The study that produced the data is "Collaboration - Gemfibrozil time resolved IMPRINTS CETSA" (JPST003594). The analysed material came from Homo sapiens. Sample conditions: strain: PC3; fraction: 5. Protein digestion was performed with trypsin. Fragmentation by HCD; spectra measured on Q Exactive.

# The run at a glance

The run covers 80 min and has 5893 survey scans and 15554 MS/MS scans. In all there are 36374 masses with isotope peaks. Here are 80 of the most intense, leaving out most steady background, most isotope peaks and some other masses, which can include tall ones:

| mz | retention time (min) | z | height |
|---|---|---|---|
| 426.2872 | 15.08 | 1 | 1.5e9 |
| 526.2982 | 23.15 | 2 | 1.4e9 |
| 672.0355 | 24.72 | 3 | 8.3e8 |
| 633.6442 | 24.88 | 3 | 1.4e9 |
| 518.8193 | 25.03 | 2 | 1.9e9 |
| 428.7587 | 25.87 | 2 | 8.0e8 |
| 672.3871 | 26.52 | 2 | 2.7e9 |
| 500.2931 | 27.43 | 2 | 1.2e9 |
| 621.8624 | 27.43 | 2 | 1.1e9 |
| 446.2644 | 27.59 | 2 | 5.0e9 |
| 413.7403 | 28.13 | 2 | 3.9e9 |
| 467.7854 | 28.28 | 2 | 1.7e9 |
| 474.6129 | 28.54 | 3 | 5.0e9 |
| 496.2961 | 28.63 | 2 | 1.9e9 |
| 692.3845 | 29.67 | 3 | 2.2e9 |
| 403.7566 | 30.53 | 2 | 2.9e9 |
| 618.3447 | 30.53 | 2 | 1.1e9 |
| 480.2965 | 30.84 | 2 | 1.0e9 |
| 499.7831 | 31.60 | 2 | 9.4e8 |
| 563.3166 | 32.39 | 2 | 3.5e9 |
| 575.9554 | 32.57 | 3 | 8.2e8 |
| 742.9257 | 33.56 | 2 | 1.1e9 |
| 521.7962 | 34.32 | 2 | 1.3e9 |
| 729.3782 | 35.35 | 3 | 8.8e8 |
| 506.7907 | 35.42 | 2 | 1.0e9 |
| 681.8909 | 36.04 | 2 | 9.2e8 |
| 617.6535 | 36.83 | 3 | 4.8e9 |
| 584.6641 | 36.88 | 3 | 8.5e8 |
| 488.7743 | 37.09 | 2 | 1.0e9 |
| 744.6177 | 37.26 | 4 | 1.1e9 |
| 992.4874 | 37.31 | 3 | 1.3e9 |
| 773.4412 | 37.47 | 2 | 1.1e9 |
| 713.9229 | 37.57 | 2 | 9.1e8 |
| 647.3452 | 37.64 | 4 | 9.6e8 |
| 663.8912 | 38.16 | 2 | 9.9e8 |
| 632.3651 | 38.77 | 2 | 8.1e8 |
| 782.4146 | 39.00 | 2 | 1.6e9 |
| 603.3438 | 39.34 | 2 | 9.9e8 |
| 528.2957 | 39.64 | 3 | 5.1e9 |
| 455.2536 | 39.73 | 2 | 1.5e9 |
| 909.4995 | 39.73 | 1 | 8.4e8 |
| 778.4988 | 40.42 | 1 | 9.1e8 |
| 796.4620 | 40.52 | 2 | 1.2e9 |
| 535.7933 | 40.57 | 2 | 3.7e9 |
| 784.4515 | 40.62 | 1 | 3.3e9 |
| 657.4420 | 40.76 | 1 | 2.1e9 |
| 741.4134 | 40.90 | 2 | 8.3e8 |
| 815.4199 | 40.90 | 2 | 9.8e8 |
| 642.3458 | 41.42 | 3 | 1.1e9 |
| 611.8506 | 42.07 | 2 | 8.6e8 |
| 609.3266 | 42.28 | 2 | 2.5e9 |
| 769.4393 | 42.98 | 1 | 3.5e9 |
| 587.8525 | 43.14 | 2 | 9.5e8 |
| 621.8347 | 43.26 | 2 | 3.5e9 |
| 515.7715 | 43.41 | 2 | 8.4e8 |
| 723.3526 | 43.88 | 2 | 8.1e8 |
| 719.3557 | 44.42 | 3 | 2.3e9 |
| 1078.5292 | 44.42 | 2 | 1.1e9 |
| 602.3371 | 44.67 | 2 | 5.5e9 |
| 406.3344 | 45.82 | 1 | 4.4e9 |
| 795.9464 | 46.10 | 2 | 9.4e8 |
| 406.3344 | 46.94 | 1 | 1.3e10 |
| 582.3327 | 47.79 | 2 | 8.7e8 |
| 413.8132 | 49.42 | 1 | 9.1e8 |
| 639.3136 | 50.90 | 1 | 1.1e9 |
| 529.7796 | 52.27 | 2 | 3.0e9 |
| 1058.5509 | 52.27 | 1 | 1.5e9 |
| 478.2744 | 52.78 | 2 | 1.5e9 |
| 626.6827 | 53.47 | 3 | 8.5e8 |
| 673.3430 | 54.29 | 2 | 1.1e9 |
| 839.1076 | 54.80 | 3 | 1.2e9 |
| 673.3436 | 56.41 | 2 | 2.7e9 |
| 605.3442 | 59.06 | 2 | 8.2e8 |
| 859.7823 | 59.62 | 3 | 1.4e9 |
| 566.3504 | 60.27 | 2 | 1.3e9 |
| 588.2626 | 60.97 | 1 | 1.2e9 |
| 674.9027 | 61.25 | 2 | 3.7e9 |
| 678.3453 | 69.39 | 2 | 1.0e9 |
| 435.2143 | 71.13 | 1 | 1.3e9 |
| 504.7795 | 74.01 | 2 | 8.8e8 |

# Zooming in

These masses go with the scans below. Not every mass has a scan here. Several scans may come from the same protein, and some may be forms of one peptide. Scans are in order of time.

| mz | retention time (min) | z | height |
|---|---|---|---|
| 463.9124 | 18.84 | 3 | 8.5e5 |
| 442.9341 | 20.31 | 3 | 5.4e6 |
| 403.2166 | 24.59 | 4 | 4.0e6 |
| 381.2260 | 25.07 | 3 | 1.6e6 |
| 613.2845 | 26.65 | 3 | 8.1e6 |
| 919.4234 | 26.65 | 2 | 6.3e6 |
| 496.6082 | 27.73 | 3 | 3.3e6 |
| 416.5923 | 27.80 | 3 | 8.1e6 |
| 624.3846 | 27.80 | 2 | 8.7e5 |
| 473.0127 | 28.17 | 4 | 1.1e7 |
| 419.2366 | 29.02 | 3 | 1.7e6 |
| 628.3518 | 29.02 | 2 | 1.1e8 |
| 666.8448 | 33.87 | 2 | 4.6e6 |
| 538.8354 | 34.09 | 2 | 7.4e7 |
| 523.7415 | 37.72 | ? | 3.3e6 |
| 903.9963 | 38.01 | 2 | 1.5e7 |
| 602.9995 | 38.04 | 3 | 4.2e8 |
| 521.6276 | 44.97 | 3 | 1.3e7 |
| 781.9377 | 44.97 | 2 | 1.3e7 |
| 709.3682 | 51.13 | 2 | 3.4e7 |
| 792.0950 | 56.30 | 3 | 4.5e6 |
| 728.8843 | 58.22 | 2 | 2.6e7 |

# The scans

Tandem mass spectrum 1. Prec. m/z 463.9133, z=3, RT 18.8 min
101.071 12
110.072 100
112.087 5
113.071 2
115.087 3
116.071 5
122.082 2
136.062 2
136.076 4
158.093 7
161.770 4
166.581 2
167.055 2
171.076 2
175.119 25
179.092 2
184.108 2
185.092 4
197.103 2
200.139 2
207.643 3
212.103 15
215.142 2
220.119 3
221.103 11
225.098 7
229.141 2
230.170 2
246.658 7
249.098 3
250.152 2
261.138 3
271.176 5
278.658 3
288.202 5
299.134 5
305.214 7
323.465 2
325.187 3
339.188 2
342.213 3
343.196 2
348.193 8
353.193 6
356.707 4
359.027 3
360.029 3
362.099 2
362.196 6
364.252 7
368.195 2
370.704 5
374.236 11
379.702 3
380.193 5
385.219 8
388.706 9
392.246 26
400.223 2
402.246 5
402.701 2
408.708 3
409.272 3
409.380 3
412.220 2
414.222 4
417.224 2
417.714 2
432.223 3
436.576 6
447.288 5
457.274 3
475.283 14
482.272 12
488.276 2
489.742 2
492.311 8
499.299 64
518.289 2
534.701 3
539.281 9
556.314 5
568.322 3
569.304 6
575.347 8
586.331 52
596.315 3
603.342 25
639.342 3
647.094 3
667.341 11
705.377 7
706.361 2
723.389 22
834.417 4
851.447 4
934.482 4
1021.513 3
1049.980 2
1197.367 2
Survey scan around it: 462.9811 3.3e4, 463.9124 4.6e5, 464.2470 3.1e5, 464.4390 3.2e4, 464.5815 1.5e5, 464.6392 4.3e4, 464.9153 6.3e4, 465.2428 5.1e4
What each peak is:
immonium H	110.072
y(4)+	499.299
y(5)+	586.331
b(1)+	392.246
y(1)+	175.119
b(3)-CH4SO+	603.342
y(6)+	723.389
int. PN	212.103
b(2)-CH4SO+	475.283
y(4)-NH3+	482.272
immonium Q	101.071
b(3)+	667.341
b(2)+	539.281
y(3)-NH3+	385.219
y(6)-H2O+	705.377
a(1)+	364.252
tag ion	305.214
y(1)-NH3+	158.093
int. HS	225.098
y(6)++	362.196
y(6)-H2O++	353.193
y(5)-NH3+	569.304
y(2)+	288.202
immonium R-NH3	112.087
y(2)-NH3+	271.176
y(3)+	402.246
int. SPN	299.134
int. SP	185.092
y(7)+	851.447
y(7)-NH3+	834.417
y(8)-CH4SO+	934.482
y(5)-H2O+	568.322
int. PNL	325.187
a(3)+	639.342
y(7)-H2O++	417.224
int. PN-CO	184.108
b(4)++	402.701
y(7)-NH3++	417.714
int. HS-CO	197.103
y(6)-NH3+	706.361
y(4)++	250.152
int. SPNL	412.220
Call: [TMTpro]-SM[Oxidation]QHSPNLR
Est. probability: 99%
Other contenders: nothing close
Protein: Isoform 2 of Nebulette (NEBL, O76041-2) (or a close relative)

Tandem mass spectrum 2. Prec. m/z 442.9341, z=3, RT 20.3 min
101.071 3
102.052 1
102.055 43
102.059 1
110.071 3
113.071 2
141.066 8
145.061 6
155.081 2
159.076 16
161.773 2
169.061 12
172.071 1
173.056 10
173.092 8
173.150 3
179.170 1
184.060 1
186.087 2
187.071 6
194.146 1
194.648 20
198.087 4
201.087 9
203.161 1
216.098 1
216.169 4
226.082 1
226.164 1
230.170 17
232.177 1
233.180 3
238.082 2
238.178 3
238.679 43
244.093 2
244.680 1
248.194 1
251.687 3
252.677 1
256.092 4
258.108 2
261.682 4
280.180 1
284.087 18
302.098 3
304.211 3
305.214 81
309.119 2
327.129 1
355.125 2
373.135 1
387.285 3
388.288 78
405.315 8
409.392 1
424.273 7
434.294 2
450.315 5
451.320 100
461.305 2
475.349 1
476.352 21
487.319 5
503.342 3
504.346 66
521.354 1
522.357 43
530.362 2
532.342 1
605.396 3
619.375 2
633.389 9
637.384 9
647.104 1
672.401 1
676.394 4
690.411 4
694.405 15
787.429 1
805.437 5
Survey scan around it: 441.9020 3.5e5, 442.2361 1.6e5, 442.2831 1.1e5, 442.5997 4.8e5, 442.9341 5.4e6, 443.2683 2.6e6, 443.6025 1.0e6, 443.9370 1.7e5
What each peak is:
y(1)+	451.320
tag ion	305.214
b(2)+	504.346
immonium E	102.055
y(2)+	522.357
a(2)+	476.352
int. EGD-H2O	284.087
y(4)+	694.405
b(3)+	633.389
y(3)+	637.384
a(1)+	405.315
b(5)+	805.437
b(2)-NH3+	487.319
y(2)++	261.682
y(4)-H2O+	676.394
b(4)+	690.411
a(3)+	605.396
int. EGD	302.098
y(3)-H2O+	619.375
int. AEG	258.108
y(1)-NH3+	434.294
int. GDA	244.093
int. AEGD	373.135
b(2)++	252.677
b(5)-H2O+	787.429
y(1)++	226.164
b(4)-H2O+	672.401
Call: K[TMTpro]AEGDAK[TMTpro]
Est. probability: 40%
Other contenders: [TMTpro]-KAEGDAK[TMTpro] (15%); another sequence or form (45%)
Protein: Non-histone chromosomal protein HMG-17 (HMGN2, P05204), if the peptide is right

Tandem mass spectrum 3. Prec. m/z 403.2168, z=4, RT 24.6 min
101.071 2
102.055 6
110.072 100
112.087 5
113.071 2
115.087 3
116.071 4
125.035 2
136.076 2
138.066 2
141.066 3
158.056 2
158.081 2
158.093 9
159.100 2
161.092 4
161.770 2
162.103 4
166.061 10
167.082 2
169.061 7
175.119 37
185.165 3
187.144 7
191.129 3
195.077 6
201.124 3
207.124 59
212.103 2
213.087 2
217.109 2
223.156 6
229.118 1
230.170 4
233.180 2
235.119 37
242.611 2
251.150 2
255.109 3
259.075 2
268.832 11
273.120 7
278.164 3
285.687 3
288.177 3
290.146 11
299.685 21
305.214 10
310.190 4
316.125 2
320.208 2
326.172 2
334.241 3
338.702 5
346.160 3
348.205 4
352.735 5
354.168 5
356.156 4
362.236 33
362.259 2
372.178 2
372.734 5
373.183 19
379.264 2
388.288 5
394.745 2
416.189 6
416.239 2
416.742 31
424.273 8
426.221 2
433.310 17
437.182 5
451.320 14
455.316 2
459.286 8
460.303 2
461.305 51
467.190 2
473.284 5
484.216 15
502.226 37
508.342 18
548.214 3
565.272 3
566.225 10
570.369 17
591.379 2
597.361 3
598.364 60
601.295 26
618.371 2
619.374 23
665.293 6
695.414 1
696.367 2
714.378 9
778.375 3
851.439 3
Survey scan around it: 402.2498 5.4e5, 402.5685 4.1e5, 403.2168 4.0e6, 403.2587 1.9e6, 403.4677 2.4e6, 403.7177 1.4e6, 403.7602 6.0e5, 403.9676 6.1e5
What each peak is:
immonium H	110.072
b(3)+	598.364
int. HP-CO	207.124
b(2)+	461.305
y(4)-CH4SO+	502.226
int. HP	235.119
y(1)+	175.119
b(1)+	362.236
b(5)++	416.742
y(5)-CH4SO+	601.295
b(3)++	299.685
y(3)-CH4SO+	373.183
a(3)+	570.369
a(2)+	433.310
y(2)+	290.146
tag ion	305.214
y(4)+	566.225
y(6)-CH4SO+	714.378
y(1)-NH3+	158.093
y(2)-NH3+	273.120
y(5)+	665.293
int. HI-CO	223.156
immonium E	102.055
immonium R-NH3	112.087
y(3)+	437.182
b(6)++	473.284
int. PHI	348.205
b(5)+++	278.164
y(7)-CH4SO+	851.439
y(6)+	778.375
y(4)-H2O+	548.214
a(1)+	334.241
int. VE-CO	201.124
int. HI	251.150
int. HPH	372.178
b(4)+	695.414
int. VE	229.118
Call: [TMTpro]-GVHPHIVEM[Oxidation]DR
Est. probability: 99%
Other contenders: nothing close
Protein: Isoform 2 of Nebulette (NEBL, O76041-2) (or a close relative)

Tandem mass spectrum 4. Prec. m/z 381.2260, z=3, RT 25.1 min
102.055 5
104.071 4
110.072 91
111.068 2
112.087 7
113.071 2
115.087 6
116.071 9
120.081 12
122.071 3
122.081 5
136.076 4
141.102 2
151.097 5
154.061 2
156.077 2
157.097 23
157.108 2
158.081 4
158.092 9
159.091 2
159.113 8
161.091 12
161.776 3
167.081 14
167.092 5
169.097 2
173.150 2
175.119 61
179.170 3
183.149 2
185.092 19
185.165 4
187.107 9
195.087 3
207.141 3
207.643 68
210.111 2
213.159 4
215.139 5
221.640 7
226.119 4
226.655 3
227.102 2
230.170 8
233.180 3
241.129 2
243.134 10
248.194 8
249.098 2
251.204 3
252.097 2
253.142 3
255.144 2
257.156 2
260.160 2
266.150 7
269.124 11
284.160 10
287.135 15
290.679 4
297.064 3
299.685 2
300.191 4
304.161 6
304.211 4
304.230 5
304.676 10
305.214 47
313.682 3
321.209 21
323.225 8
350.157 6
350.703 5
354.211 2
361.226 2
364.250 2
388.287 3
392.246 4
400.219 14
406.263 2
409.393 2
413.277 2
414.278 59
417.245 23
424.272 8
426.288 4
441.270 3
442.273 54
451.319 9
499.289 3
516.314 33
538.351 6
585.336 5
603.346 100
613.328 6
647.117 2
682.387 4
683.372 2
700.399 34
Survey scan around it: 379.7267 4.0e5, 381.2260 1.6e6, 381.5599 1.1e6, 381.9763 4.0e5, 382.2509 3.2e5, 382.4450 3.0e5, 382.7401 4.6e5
What each peak is:
y(5)+	603.346
immonium H	110.072
y(1)+	175.119
a(1)+	414.278
b(1)+	442.273
tag ion	305.214
y(6)+	700.399
y(4)+	516.314
int. PS-CO	157.097
y(3)+	417.245
int. PS	185.092
y(2)-NH3+	287.135
int. PS-H2O	167.081
y(3)-NH3+	400.219
int. LE	243.134
b(3)-H2O++	304.676
int. PSV	284.160
y(1)-NH3+	158.092
int. SV	187.107
int. SV-CO	159.113
b(1)++	221.640
int. PSV-H2O	266.150
immonium R-NH3	112.087
y(2)+	304.161
y(5)-H2O+	585.336
immonium E	102.055
int. LE-CO	215.139
y(6)++	350.703
int. VL	213.159
y(6)-H2O+	682.387
int. VL-CO	185.165
int. SVL	300.191
b(3)++	313.682
y(4)-NH3+	499.289
y(1)-H2O+	157.108
b(4)-H2O++	354.211
int. SV-H2O	169.097
y(6)-NH3+	683.372
Call: [TMTpro]-HPSVLER
Est. probability: 99%
Other contenders: nothing close
Protein: Nuclear receptor corepressor 2 (NCOR2, Q9Y618)

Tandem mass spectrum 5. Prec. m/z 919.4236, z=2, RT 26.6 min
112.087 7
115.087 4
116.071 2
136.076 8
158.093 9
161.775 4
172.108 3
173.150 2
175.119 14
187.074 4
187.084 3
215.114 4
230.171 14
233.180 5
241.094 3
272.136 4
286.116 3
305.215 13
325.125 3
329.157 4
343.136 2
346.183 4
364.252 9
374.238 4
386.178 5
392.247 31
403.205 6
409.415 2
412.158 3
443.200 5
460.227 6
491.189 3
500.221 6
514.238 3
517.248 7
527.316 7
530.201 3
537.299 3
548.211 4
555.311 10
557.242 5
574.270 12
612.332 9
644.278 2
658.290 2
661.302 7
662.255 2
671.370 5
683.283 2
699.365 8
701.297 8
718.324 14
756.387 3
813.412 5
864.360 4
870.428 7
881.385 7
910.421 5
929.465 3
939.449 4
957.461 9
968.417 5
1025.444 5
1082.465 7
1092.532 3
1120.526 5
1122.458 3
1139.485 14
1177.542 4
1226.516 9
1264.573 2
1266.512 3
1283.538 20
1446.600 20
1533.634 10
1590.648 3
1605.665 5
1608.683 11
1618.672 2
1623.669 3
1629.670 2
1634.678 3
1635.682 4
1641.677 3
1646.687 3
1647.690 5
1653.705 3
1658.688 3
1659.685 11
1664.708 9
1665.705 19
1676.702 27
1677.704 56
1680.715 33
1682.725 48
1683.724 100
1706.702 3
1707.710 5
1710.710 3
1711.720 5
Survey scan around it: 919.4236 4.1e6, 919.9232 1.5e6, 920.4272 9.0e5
What each peak is:
b(1)+	392.247
y(17)+	1283.538
y(18)+	1446.600
y(1)+	175.119
y(15)+	1139.485
y(10)+	718.324
tag ion	305.215
y(8)+	574.270
b(2)+	555.311
b(8)+	957.461
y(1)-NH3+	158.093
a(1)+	364.252
y(16)+	1226.516
b(3)+	612.332
y(10)-NH3+	701.297
immonium Y	136.076
b(4)+	699.365
y(9)+	661.302
y(14)+	1082.465
y(7)+	517.248
y(11)+	881.385
immonium R-NH3	112.087
a(2)+	527.316
b(7)+	870.428
y(6)+	460.227
y(5)+	403.205
y(7)-NH3+	500.221
y(6)-NH3+	443.200
y(8)-NH3+	557.242
y(5)-NH3+	386.178
y(13)+	1025.444
a(4)+	671.370
p-H2O++	910.421
b(6)+	813.412
b(9)+	1120.526
y(12)+	968.417
y(4)+	346.183
y(3)-NH3+	272.136
y(11)-NH3+	864.360
b(8)-H2O+	939.449
y(2)-NH3+	215.114
b(10)+	1177.542
y(4)-NH3+	329.157
b(2)-H2O+	537.299
b(5)+	756.387
y(17)-NH3+	1266.512
y(15)-NH3+	1122.458
a(8)+	929.465
a(9)+	1092.532
b(11)+	1264.573
y(9)-NH3+	644.278
Call: [TMTpro]-SYGSGGGSYGSGGGGGGGR
Est. probability: 99%
Other contenders: nothing close
Protein: Keratin, type II cytoskeletal 1 (KRT1, P04264) (or a close relative), a common contaminant

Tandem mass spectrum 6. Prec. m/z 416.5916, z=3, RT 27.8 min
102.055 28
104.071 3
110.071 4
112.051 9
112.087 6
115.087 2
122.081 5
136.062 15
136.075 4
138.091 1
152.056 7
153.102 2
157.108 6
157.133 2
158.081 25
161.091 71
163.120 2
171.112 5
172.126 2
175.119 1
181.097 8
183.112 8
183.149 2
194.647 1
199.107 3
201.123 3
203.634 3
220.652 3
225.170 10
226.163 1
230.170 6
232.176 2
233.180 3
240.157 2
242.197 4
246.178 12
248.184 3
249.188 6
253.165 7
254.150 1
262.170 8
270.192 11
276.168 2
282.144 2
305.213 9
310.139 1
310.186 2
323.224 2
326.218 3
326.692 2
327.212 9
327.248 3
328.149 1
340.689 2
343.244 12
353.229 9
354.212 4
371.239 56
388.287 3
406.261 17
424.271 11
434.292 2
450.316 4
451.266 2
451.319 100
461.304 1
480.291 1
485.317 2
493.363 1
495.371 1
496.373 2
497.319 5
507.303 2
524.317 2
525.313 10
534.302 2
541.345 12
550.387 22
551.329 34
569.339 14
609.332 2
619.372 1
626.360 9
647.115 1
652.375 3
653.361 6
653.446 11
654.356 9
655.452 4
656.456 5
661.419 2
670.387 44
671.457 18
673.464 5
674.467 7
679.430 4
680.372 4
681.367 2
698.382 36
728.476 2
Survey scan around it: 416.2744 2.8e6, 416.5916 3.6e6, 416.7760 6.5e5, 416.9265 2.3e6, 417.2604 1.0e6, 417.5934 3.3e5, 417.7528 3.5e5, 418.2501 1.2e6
What each peak is:
y(1)+	451.319
b(3)+	371.239
a(6)+	670.387
b(6)+	698.382
b(5)-H2O+	551.329
immonium E	102.055
y(2)+	550.387
b(5)+	569.339
a(3)+	343.244
a(5)+	541.345
b(2)+	270.192
tag ion	305.213
b(3)-H2O+	353.229
b(2)-NH3+	253.165
immonium R-NH3	112.087
b(3)-NH3+	354.212
a(2)+	242.197
y(3)+	679.430
b(6)-H2O+	680.372
b(5)-H2O++	276.168
y(3)-H2O+	661.419
b(4)-NH3+	451.266
y(1)-NH3+	434.292
b(6)-H2O++	340.689
y(1)++	226.163
int. PTE-H2O	310.139
int. PTE	328.149
Call: RLTPTEVK[TMTpro]
Est. probability: 98%
Other contenders: nothing close
Protein: Proteasome subunit alpha type-2 (PSMA2, P25787)

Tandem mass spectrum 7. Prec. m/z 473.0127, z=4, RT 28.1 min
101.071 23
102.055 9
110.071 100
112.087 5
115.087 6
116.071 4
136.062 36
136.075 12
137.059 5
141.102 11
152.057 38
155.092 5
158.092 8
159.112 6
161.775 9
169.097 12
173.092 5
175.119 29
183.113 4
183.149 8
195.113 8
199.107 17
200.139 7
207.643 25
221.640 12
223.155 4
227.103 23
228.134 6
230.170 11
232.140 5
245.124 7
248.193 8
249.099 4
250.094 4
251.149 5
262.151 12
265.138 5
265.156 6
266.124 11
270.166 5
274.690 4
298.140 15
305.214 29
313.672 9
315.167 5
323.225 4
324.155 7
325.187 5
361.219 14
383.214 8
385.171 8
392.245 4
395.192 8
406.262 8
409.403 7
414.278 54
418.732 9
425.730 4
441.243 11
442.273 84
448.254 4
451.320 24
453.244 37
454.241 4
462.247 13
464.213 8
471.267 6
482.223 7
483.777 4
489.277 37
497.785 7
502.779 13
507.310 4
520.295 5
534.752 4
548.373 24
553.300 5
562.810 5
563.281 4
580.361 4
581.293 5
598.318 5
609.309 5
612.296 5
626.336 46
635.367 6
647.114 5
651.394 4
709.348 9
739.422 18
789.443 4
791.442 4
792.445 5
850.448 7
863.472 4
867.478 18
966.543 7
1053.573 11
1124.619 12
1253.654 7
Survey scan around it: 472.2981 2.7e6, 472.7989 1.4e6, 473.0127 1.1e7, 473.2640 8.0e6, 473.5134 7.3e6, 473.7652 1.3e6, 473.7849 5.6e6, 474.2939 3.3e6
What each peak is:
immonium H	110.071
b(1)+	442.273
a(1)+	414.278
y(5)+	626.336
y(4)+	489.277
b(6)-H2O++	453.244
y(1)+	175.119
tag ion	305.214
int. PE	227.103
immonium Q	101.071
y(6)+	739.422
y(7)+	867.478
int. PE-CO	199.107
int. PEA	298.140
y(3)+	361.219
b(6)++	462.247
b(7)-H2O++	502.779
y(10)+	1124.619
y(2)+	262.151
b(1)++	221.640
int. HQ	266.124
y(9)+	1053.573
y(5)++	313.672
immonium E	102.055
b(5)++	418.732
b(4)++	383.214
int. PP	195.113
y(1)-NH3+	158.092
int. PEAS	385.171
int. PPEA	395.192
y(2)-NH3+	245.124
y(7)-NH3+	850.448
y(8)+	966.543
y(11)+	1253.654
int. PPE	324.155
int. PPEAS	482.223
int. VQ-CO	200.139
y(4)-H2O+	471.267
int. VQ	228.134
int. PPEASV	581.293
y(5)-NH3+	609.309
y(10)++	562.810
immonium R-NH3	112.087
int. IH	251.149
b(2)++	270.166
int. PEASVQ	612.296
int. SVQ	315.167
y(7)-NH3++	425.730
y(8)++	483.777
int. IH-CO	223.155
Call: [TMTpro]-HPPEASVQIHQVSR
Est. probability: 99%
Other contenders: nothing close
Protein: Latent-transforming growth factor beta-binding protein 1 (LTBP1, Q14766)

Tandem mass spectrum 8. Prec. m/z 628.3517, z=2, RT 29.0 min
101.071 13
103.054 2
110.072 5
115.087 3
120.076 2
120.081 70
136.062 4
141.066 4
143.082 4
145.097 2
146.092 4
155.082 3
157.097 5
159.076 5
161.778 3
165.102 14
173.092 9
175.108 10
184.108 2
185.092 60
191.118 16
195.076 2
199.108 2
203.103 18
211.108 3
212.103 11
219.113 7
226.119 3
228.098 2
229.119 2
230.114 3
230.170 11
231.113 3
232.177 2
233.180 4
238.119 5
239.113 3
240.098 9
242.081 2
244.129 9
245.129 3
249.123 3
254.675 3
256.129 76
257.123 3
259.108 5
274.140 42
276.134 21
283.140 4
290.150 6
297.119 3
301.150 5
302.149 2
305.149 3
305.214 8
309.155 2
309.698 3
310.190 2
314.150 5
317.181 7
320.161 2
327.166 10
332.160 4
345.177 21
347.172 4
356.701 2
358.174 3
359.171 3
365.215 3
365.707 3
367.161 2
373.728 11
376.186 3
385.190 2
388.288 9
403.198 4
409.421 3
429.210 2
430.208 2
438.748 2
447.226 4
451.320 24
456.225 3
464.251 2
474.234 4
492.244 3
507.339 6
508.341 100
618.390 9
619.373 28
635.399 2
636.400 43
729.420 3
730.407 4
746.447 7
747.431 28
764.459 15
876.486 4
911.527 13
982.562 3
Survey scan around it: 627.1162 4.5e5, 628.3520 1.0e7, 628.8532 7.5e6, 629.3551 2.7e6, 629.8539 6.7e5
What each peak is:
y(2)+	508.341
b(3)-H2O+	256.129
immonium F	120.081
b(2)-H2O+	185.092
y(3)+	636.400
b(3)+	274.140
y(3)-NH3+	619.373
y(4)-NH3+	747.431
y(1)+	451.320
int. FQ	276.134
b(4)+	345.177
b(2)+	203.103
int. AF-CO	191.118
y(4)+	764.459
y(5)+	911.527
immonium Q	101.071
b(4)-H2O+	327.166
a(2)+	175.108
y(3)-H2O+	618.390
int. TA	173.092
int. TAA	244.129
tag ion	305.214
int. AF	219.113
a(4)+	317.181
y(4)-H2O+	746.447
int. AAF	290.150
b(5)-H2O+	474.234
int. AFQ	347.172
int. AA	143.082
int. AA-CO	115.087
int. QQ	257.123
y(6)+	982.562
int. TAA-H2O	226.119
b(5)+	492.244
int. TA-H2O	155.082
a(5)+	464.251
int. TA-CO	145.097
Call: TTAAFQQGK[TMTpro]
Est. probability: 99%
Other contenders: nothing close
Protein: U1 small nuclear ribonucleoprotein C (SNRPC, P09234)

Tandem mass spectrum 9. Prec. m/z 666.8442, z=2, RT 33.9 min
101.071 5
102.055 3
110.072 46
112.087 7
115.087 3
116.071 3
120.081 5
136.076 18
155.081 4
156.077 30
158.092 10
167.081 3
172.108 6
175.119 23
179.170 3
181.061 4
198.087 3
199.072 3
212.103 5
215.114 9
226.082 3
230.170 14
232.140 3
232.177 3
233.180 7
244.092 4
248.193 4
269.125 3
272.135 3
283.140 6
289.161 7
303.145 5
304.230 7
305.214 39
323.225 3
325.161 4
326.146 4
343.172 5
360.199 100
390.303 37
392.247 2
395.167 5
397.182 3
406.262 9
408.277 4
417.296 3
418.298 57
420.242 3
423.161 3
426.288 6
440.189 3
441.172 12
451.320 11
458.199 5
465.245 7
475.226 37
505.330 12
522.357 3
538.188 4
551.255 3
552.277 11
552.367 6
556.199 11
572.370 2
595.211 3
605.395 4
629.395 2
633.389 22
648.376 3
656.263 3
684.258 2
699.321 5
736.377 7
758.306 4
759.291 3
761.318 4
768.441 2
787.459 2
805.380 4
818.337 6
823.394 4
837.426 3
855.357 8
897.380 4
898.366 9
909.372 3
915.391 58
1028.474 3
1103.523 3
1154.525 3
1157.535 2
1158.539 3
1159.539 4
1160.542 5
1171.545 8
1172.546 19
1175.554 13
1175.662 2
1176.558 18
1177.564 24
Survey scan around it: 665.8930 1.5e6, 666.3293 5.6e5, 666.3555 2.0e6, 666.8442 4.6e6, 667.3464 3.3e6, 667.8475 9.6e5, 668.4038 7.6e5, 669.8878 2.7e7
What each peak is:
y(4)+	360.199
y(11)+	915.391
b(1)+	418.298
tag ion	305.214
a(1)+	390.303
y(5)+	475.226
y(1)+	175.119
int. PGGGGD	441.172
y(1)-NH3+	158.092
y(11)-NH3+	898.366
y(2)-NH3+	215.114
immonium R-NH3	112.087
y(10)+	818.337
int. PGG	212.103
y(11)++	458.199
y(4)-NH3+	343.172
y(9)+	761.318
y(11)-H2O+	897.380
int. PGGGG	326.146
int. DGA	244.092
y(2)+	232.140
int. PGGG	269.125
b(4)+	629.395
b(3)+	572.370
Call: [TMTpro]-LPGGGGDDGAGR
Est. probability: 98%
Other contenders: nothing close
Protein: Uncharacterized protein C9orf40 (C9orf40, Q8IXQ3)

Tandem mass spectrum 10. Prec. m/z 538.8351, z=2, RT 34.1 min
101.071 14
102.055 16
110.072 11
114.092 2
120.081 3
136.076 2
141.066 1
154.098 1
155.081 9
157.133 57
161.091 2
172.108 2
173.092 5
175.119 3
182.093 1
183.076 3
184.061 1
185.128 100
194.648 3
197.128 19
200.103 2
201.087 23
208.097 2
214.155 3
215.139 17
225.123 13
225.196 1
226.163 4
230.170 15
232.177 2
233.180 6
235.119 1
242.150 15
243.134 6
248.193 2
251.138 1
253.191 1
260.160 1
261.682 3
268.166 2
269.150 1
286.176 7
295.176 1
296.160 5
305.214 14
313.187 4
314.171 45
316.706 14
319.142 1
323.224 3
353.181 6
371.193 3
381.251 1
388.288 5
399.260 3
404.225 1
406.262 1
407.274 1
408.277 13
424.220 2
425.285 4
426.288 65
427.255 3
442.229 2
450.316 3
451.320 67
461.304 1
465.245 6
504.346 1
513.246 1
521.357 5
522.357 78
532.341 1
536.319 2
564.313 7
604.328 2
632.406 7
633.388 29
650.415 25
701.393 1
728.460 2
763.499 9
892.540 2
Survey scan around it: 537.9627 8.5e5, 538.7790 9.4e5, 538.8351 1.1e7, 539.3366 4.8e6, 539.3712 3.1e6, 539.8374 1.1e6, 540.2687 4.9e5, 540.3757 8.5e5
What each peak is:
b(2)+	185.128
y(2)+	522.357
y(1)+	451.320
a(2)+	157.133
b(3)+	314.171
y(3)-NH3+	633.388
y(3)+	650.415
int. AE	201.087
int. EL-CO	215.139
immonium E	102.055
int. LQ	242.150
tag ion	305.214
immonium Q	101.071
int. EL-H2O	225.123
y(4)+	763.499
a(3)+	286.176
y(3)-H2O+	632.406
int. ELQ-H2O	353.181
int. EL	243.134
b(3)-H2O+	296.160
int. AE-CO	173.092
int. LQA	313.187
int. AE-H2O	183.076
a(4)+	399.260
b(4)+	427.255
int. ELQ	371.193
int. LQ-CO	214.155
int. QA	200.103
int. QA-CO	172.108
int. AELQ	442.229
y(5)+	892.540
y(2)-H2O+	504.346
Call: LAELQAK[TMTpro]
Est. probability: 98%
Other contenders: nothing close
Protein: Programmed cell death protein 5 (PDCD5, O14737) (or a close relative)

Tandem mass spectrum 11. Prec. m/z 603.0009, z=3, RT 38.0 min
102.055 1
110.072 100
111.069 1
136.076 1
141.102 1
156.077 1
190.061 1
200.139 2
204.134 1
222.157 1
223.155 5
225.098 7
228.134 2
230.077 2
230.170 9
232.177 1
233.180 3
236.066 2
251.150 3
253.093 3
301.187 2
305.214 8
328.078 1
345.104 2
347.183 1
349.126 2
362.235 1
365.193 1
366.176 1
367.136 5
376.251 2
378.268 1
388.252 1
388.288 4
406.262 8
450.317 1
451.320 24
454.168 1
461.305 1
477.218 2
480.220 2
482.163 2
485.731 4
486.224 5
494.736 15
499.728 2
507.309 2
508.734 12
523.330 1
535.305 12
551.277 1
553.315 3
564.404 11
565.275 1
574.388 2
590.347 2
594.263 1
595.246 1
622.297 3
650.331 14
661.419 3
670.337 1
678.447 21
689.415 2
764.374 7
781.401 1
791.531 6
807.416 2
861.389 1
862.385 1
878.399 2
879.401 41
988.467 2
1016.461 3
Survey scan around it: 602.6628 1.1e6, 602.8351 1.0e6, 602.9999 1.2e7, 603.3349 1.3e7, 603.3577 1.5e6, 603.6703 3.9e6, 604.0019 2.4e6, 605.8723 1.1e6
What each peak is:
immonium H	110.072
b(5)+	879.401
y(1)+	451.320
y(3)+	678.447
b(3)+	650.331
b(6)++	508.734
b(2)+	535.305
y(2)+	564.404
tag ion	305.214
b(1)+	406.262
b(4)+	764.374
int. DH-CO	225.098
y(4)+	791.531
int. NDH	367.136
int. HI-CO	223.155
int. DH	253.093
b(8)++	622.297
y(3)-NH3+	661.419
b(6)+	1016.461
int. HI	251.150
int. N[Deamidated]N	230.077
int. IN	228.134
int. N[Deamidated]NDH	482.163
b(6)-H2O++	499.728
int. NDHI	480.220
a(2)+	507.309
int. N[Deamidated]ND	345.104
a(6)+	988.467
int. IN-CO	200.139
b(5)-H2O+ 13C	862.385
b(5)-H2O+	861.389
a(1)+	378.268
b(7)++	565.275
immonium E	102.055
int. DHI	366.176
int. HIN	365.193
Call: [TMTpro]-TEN[Deamidated]NDHINLK[TMTpro]
Est. probability: 98%
Other contenders: nothing close
Protein: Small ubiquitin-related modifier 2 (SUMO2, P61956)

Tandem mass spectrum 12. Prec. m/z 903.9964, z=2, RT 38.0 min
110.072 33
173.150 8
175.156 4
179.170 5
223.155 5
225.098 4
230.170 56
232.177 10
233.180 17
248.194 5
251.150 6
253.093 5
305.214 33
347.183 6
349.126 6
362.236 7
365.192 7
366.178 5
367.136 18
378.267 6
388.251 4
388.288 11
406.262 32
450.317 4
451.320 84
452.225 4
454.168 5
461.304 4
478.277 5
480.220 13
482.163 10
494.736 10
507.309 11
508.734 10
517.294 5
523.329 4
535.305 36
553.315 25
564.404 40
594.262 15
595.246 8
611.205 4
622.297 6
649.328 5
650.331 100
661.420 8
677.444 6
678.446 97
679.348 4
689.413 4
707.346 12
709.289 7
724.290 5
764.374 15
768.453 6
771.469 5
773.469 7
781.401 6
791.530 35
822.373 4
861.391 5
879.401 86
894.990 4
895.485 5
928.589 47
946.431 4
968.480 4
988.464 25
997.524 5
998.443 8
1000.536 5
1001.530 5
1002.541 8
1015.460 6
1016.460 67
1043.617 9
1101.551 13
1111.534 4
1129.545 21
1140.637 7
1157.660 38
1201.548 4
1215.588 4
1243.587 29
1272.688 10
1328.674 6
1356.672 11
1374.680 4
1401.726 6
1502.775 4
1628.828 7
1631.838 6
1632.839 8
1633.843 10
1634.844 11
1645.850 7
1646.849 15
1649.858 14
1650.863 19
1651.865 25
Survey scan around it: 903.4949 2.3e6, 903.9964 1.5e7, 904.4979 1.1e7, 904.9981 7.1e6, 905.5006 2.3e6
The same neutral mass as scan 11, at another charge and at about the same time. Recurring here: scan 11's b(5)+, b(6)+, b(6)++, b(8)++, y(1)+, y(2)+, y(3)+ and y(4)+.
What each peak is:
b(3)+	650.331
y(3)+	678.446
b(5)+	879.401
y(1)+	451.320
b(6)+	1016.460
y(5)+	928.589
y(2)+	564.404
y(7)+	1157.660
b(2)+	535.305
y(4)+	791.530
immonium H	110.072
tag ion	305.214
b(1)+	406.262
b(8)+	1243.587
a(6)+	988.464
b(7)+	1129.545
int. NDH	367.136
b(4)+	764.374
a(7)+	1101.551
int. NDHI	480.220
a(2)+	507.309
b(9)+	1356.672
y(8)+	1272.688
b(6)++	508.734
int. N[Deamidated]NDH	482.163
y(6)+	1043.617
b(6)-H2O+	998.443
y(3)-NH3+	661.420
int. HIN	365.192
y(7)-NH3+	1140.637
a(9)+	1328.674
b(8)++	622.297
y(9)+	1401.726
int. HI	251.150
a(1)+	378.267
int. DH	253.093
p-NH3++	895.485
int. DHI	366.178
int. HINL	478.277
int. HI-CO	223.155
b(5)-H2O+	861.391
b(2)-H2O+	517.294
p-H2O++	894.990
int. DH-CO	225.098
b(7)-H2O+	1111.534
a(8)+	1215.588
Call: [TMTpro]-TEN[Deamidated]NDHINLK[TMTpro]
Est. probability: 99%
Other contenders: nothing close
Protein: Small ubiquitin-related modifier 2 (SUMO2, P61956)

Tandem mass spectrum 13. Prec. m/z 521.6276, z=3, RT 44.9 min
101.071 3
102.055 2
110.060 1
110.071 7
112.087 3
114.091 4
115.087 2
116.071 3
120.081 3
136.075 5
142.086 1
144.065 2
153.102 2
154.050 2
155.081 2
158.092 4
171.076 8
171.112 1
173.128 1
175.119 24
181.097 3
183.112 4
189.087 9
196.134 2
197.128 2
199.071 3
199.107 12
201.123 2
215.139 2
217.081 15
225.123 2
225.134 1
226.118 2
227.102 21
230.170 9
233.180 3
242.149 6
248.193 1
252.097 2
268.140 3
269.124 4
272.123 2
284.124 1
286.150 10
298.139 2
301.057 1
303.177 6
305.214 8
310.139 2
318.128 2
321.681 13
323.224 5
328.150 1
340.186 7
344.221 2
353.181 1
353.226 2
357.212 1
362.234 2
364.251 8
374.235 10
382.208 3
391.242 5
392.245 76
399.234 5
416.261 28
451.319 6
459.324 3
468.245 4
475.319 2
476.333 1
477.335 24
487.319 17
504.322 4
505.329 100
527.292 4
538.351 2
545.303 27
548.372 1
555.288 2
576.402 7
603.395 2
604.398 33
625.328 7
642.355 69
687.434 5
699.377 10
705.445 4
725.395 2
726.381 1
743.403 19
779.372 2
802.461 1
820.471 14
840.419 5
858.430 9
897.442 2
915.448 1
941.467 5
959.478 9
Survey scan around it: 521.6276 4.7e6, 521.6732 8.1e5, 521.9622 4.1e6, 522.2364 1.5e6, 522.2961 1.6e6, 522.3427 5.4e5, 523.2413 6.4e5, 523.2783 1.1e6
What each peak is:
b(2)+	505.329
b(1)+	392.245
y(5)+	642.355
b(3)+	604.398
y(3)+	416.261
y(4)+	545.303
y(1)+	175.119
a(2)+	477.335
int. PE	227.102
y(6)+	743.403
b(2)-H2O+	487.319
int. TD	217.081
b(5)+	820.471
y(5)++	321.681
int. TP	199.107
y(2)-NH3+	286.150
y(7)+	858.430
y(8)+	959.478
int. TD-CO	189.087
tag ion	305.214
a(1)+	364.251
y(5)-NH3+	625.328
a(3)+	576.402
int. PEL	340.186
y(2)+	303.177
int. LQ	242.149
y(3)-NH3+	399.234
y(8)-H2O+	941.467
b(4)-H2O+	687.434
y(7)-H2O+	840.419
y(4)-H2O+	527.292
b(4)+	705.445
int. VT-H2O	183.112
y(1)-NH3+	158.092
int. PELQ	468.245
immonium Q	101.071
int. TP-H2O	181.097
immonium R-NH3	112.087
int. TD-H2O	199.071
int. VT	201.123
immonium E	102.055
int. TPE-H2O	310.139
int. TDT	318.128
y(6)-H2O+	725.395
int. TP-CO	171.112
b(5)-H2O+	802.461
y(6)-NH3+	726.381
int. TPE	328.150
int. VT-CO	173.128
Call: [TMTpro]-SIVTDTPELQR
Est. probability: 99%
Other contenders: nothing close
Protein: Isoform 2 of Nebulette (NEBL, O76041-2)

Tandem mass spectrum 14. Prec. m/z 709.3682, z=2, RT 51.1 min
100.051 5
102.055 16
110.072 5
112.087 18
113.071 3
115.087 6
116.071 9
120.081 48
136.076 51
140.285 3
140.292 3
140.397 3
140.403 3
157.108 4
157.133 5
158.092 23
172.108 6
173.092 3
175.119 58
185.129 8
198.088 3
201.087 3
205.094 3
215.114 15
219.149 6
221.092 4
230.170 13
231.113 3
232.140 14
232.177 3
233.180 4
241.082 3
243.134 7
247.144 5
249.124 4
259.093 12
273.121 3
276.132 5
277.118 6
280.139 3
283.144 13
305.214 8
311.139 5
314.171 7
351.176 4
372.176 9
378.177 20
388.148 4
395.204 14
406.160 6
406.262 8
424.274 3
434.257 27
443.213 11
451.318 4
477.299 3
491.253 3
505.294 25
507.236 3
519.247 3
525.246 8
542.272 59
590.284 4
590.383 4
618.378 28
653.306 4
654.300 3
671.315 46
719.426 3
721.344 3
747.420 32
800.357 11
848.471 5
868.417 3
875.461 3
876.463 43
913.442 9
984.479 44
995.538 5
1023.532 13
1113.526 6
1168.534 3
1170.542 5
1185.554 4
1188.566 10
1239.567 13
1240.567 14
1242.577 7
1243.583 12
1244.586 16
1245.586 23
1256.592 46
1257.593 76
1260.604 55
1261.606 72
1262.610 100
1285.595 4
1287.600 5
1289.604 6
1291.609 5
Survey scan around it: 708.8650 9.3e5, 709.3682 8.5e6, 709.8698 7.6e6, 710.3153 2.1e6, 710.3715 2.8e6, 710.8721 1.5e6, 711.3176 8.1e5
What each peak is:
y(4)+	542.272
y(1)+	175.119
immonium Y	136.076
immonium F	120.081
y(5)+	671.315
y(8)+	984.479
b(5)+	876.463
b(4)+	747.420
b(3)+	618.378
b(1)+	434.257
b(2)+	505.294
y(1)-NH3+	158.092
y(3)-NH3+	378.177
immonium R-NH3	112.087
immonium E	102.055
y(2)-NH3+	215.114
y(3)+	395.204
y(2)+	232.140
int. FY-CO	283.144
b(6)+	1023.532
int. EE	259.093
int. ALEE	443.213
y(6)+	800.357
y(7)+	913.442
int. LEE	372.176
int. AL	185.129
a(1)+	406.262
y(4)-NH3+	525.246
tag ion	305.214
int. ALE	314.171
int. LE	243.134
int. EEF	406.160
int. EF	277.118
a(5)+	848.471
int. FY	311.139
int. AL-CO	157.133
a(6)+	995.538
a(3)+	590.383
y(1)-H2O+	157.108
int. EF-CO	249.124
y(5)-H2O+	653.306
int. YG	221.092
int. EEF-H2O	388.148
int. EE-H2O	241.082
a(4)+	719.426
int. LEEF	519.247
a(2)+	477.299
Call: [TMTpro]-EALEEFYGR
Est. probability: 99%
Other contenders: nothing close
Protein: Diphthine methyl ester synthase (DPH5, Q9H2P9)

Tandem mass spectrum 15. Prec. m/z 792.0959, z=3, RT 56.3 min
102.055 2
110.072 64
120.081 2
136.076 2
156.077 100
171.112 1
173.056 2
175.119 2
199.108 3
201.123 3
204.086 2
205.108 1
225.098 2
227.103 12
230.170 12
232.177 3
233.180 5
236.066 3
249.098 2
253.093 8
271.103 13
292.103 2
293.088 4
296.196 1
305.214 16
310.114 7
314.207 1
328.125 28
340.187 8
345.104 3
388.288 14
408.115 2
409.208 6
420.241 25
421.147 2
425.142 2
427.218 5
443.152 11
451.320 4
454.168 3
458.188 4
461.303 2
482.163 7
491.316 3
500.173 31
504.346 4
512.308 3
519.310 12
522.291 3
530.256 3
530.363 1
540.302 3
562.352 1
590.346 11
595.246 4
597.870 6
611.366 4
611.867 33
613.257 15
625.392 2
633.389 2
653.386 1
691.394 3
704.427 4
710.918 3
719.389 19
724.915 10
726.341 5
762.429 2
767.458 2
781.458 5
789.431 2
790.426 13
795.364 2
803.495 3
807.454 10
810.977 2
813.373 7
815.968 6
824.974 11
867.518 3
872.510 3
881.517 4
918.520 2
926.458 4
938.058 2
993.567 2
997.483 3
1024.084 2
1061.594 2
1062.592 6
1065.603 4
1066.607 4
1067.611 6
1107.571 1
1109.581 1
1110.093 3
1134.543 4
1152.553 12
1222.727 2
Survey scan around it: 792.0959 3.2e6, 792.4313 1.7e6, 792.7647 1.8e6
What each peak is:
y(1)+	156.077
immonium H	110.072
b(6)++	611.867
y(5)+	500.173
y(3)+	328.125
b(1)+	420.241
b(4)+	719.389
tag ion	305.214
y(6)+	613.257
y(2)+	271.103
b(5)+	790.426
b(2)+	519.310
y(11)+	1152.553
int. PE	227.103
b(10)++	824.974
b(3)+	590.346
y(4)+	443.152
b(8)++	724.915
y(2)-H2O+	253.093
int. PEL	340.187
y(5)-H2O+	482.163
y(8)+	813.373
y(3)-H2O+	310.114
b(10)-H2O++	815.968
b(9)++	781.458
int. PELS	427.218
y(7)+	726.341
y(11)-H2O+	1134.543
int. AK[TMTpro]	504.346
y(9)+	926.458
b(11)++	881.517
y(6)-H2O+	595.246
int. AEAK[TMTpro]	704.427
int. PELSL	540.302
a(2)+	491.316
int. LS	201.123
int. PE-CO	199.108
b(11)-H2O++	872.510
a(4)+	691.394
int. GDGD	345.104
b(12)++	938.058
y(8)-H2O+	795.364
int. EAK[TMTpro]	633.389
y(4)-H2O+	425.142
int. GD	173.056
immonium E	102.055
b(14)++	1024.084
b(6)+	1222.727
a(5)+	762.429
a(3)+	562.352
int. LSL-H2O	296.196
int. PELSLL	653.386
int. LSL	314.207
int. K[TMTpro]P	530.363
int. VA	171.112
Call: [TMTpro]-DVAEAK[TMTpro]PELSLLGDGDH
Est. probability: 99%
Other contenders: nothing close
Protein: Isoamyl acetate-hydrolyzing esterase 1 homolog (IAH1, Q2TAA2)

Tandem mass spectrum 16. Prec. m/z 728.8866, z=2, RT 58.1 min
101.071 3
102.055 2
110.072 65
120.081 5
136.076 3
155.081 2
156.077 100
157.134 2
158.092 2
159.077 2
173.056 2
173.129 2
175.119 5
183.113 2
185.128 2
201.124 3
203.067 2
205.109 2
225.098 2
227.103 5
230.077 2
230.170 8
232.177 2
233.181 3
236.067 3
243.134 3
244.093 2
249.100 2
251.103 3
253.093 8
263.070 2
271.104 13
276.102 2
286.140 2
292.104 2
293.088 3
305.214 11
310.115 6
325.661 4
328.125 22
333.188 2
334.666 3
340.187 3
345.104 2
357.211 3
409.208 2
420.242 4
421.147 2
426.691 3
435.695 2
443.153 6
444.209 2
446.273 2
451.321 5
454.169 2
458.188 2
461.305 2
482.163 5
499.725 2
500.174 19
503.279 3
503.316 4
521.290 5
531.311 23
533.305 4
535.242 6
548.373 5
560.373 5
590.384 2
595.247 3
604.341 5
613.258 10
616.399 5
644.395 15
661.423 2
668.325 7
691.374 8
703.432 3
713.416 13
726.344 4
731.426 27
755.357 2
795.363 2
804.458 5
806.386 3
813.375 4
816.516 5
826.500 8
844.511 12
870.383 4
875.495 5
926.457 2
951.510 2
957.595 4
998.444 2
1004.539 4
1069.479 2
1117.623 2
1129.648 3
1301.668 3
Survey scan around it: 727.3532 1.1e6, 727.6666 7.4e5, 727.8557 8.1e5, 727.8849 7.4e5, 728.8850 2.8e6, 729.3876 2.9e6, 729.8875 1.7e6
Against scan 15, the neutral mass is about 917.51 Da lighter. Recurring here: that scan's y(2)+, y(3)+, y(4)+, y(5)+, y(6)+, y(7)+, y(8)+ and y(9)+.
What each peak is:
y(1)+	156.077
immonium H	110.072
b(4)+	731.426
b(2)+	531.311
y(3)+	328.125
y(5)+	500.174
b(3)+	644.395
y(2)+	271.104
b(4)-H2O+	713.416
b(5)+	844.511
tag ion	305.214
y(6)+	613.258
y(2)-H2O+	253.093
b(5)-H2O+	826.500
y(3)-H2O+	310.115
y(4)+	443.153
y(5)-H2O+	482.163
a(3)+	616.399
a(5)+	816.516
b(6)+	957.595
a(2)+	503.316
y(8)+	813.375
y(7)+	726.344
a(4)+	703.432
int. EL	243.134
int. LS	201.124
b(8)+	1129.648
y(6)-H2O+	595.247
int. GD	173.056
y(8)-H2O+	795.363
int. GDGD	345.104
int. LS-H2O	183.113
immonium E	102.055
int. LS-CO	173.129
int. LGD	286.140
y(9)+	926.457
int. GDG	230.077
Call: [TMTpro]-PELSLLGDGDH
Est. probability: 99%
Other contenders: nothing close
Protein: Isoamyl acetate-hydrolyzing esterase 1 homolog (IAH1, Q2TAA2)

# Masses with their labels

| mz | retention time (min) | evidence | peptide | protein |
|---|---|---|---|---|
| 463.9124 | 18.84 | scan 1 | [TMTpro]-SM[Oxidation]QHSPNLR | NEBL (or a close relative) |
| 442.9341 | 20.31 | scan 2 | K[TMTpro]AEGDAK[TMTpro] (only a guess) | HMGN2, if the peptide is right |
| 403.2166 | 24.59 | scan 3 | [TMTpro]-GVHPHIVEM[Oxidation]DR | NEBL (or a close relative) |
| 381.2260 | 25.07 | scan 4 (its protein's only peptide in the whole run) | [TMTpro]-HPSVLER | NCOR2 (rests on one peptide) |
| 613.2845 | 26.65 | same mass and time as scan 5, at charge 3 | [TMTpro]-SYGSGGGSYGSGGGGGGGR | KRT1 (or a close relative), a contaminant |
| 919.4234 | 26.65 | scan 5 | [TMTpro]-SYGSGGGSYGSGGGGGGGR | KRT1 (or a close relative), a contaminant |
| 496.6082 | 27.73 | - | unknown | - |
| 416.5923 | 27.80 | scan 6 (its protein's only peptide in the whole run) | RLTPTEVK[TMTpro] | PSMA2 (rests on one peptide) |
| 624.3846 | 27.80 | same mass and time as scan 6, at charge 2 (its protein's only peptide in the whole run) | RLTPTEVK[TMTpro] | PSMA2 (rests on one peptide) |
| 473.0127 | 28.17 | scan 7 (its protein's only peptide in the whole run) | [TMTpro]-HPPEASVQIHQVSR | LTBP1 (rests on one peptide) |
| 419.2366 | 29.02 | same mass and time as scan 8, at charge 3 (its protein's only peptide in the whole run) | TTAAFQQGK[TMTpro] | SNRPC (rests on one peptide) |
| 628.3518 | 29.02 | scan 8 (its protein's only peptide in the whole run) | TTAAFQQGK[TMTpro] | SNRPC (rests on one peptide) |
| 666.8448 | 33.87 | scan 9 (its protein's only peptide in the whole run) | [TMTpro]-LPGGGGDDGAGR | C9orf40 (rests on one peptide) |
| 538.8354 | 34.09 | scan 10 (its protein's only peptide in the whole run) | LAELQAK[TMTpro] | PDCD5 (or a close relative) (rests on one peptide) |
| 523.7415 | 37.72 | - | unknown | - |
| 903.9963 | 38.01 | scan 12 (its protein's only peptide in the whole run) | [TMTpro]-TEN[Deamidated]NDHINLK[TMTpro] | SUMO2 (rests on one peptide) |
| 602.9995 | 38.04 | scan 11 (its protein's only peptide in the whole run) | [TMTpro]-TEN[Deamidated]NDHINLK[TMTpro] | SUMO2 (rests on one peptide) |
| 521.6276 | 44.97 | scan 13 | [TMTpro]-SIVTDTPELQR | NEBL |
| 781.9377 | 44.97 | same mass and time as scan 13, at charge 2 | [TMTpro]-SIVTDTPELQR | NEBL |
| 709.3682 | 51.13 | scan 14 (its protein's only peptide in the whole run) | [TMTpro]-EALEEFYGR | DPH5 (rests on one peptide) |
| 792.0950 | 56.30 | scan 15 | [TMTpro]-DVAEAK[TMTpro]PELSLLGDGDH | IAH1 |
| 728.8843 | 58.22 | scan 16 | [TMTpro]-PELSLLGDGDH | IAH1 |

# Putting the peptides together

- Scans 1, 3 and 13: 3 peptides of Isoform 2 of Nebulette (NEBL, O76041-2). These scans cover residues 99-109, 160-170 and 205-213 of its 270 residues. 2 of the peptides could also come from a close relative.
- Scans 15 and 16: 2 peptides of Isoamyl acetate-hydrolyzing esterase 1 homolog (IAH1, Q2TAA2). These scans cover residues 232-248 of its 248 residues.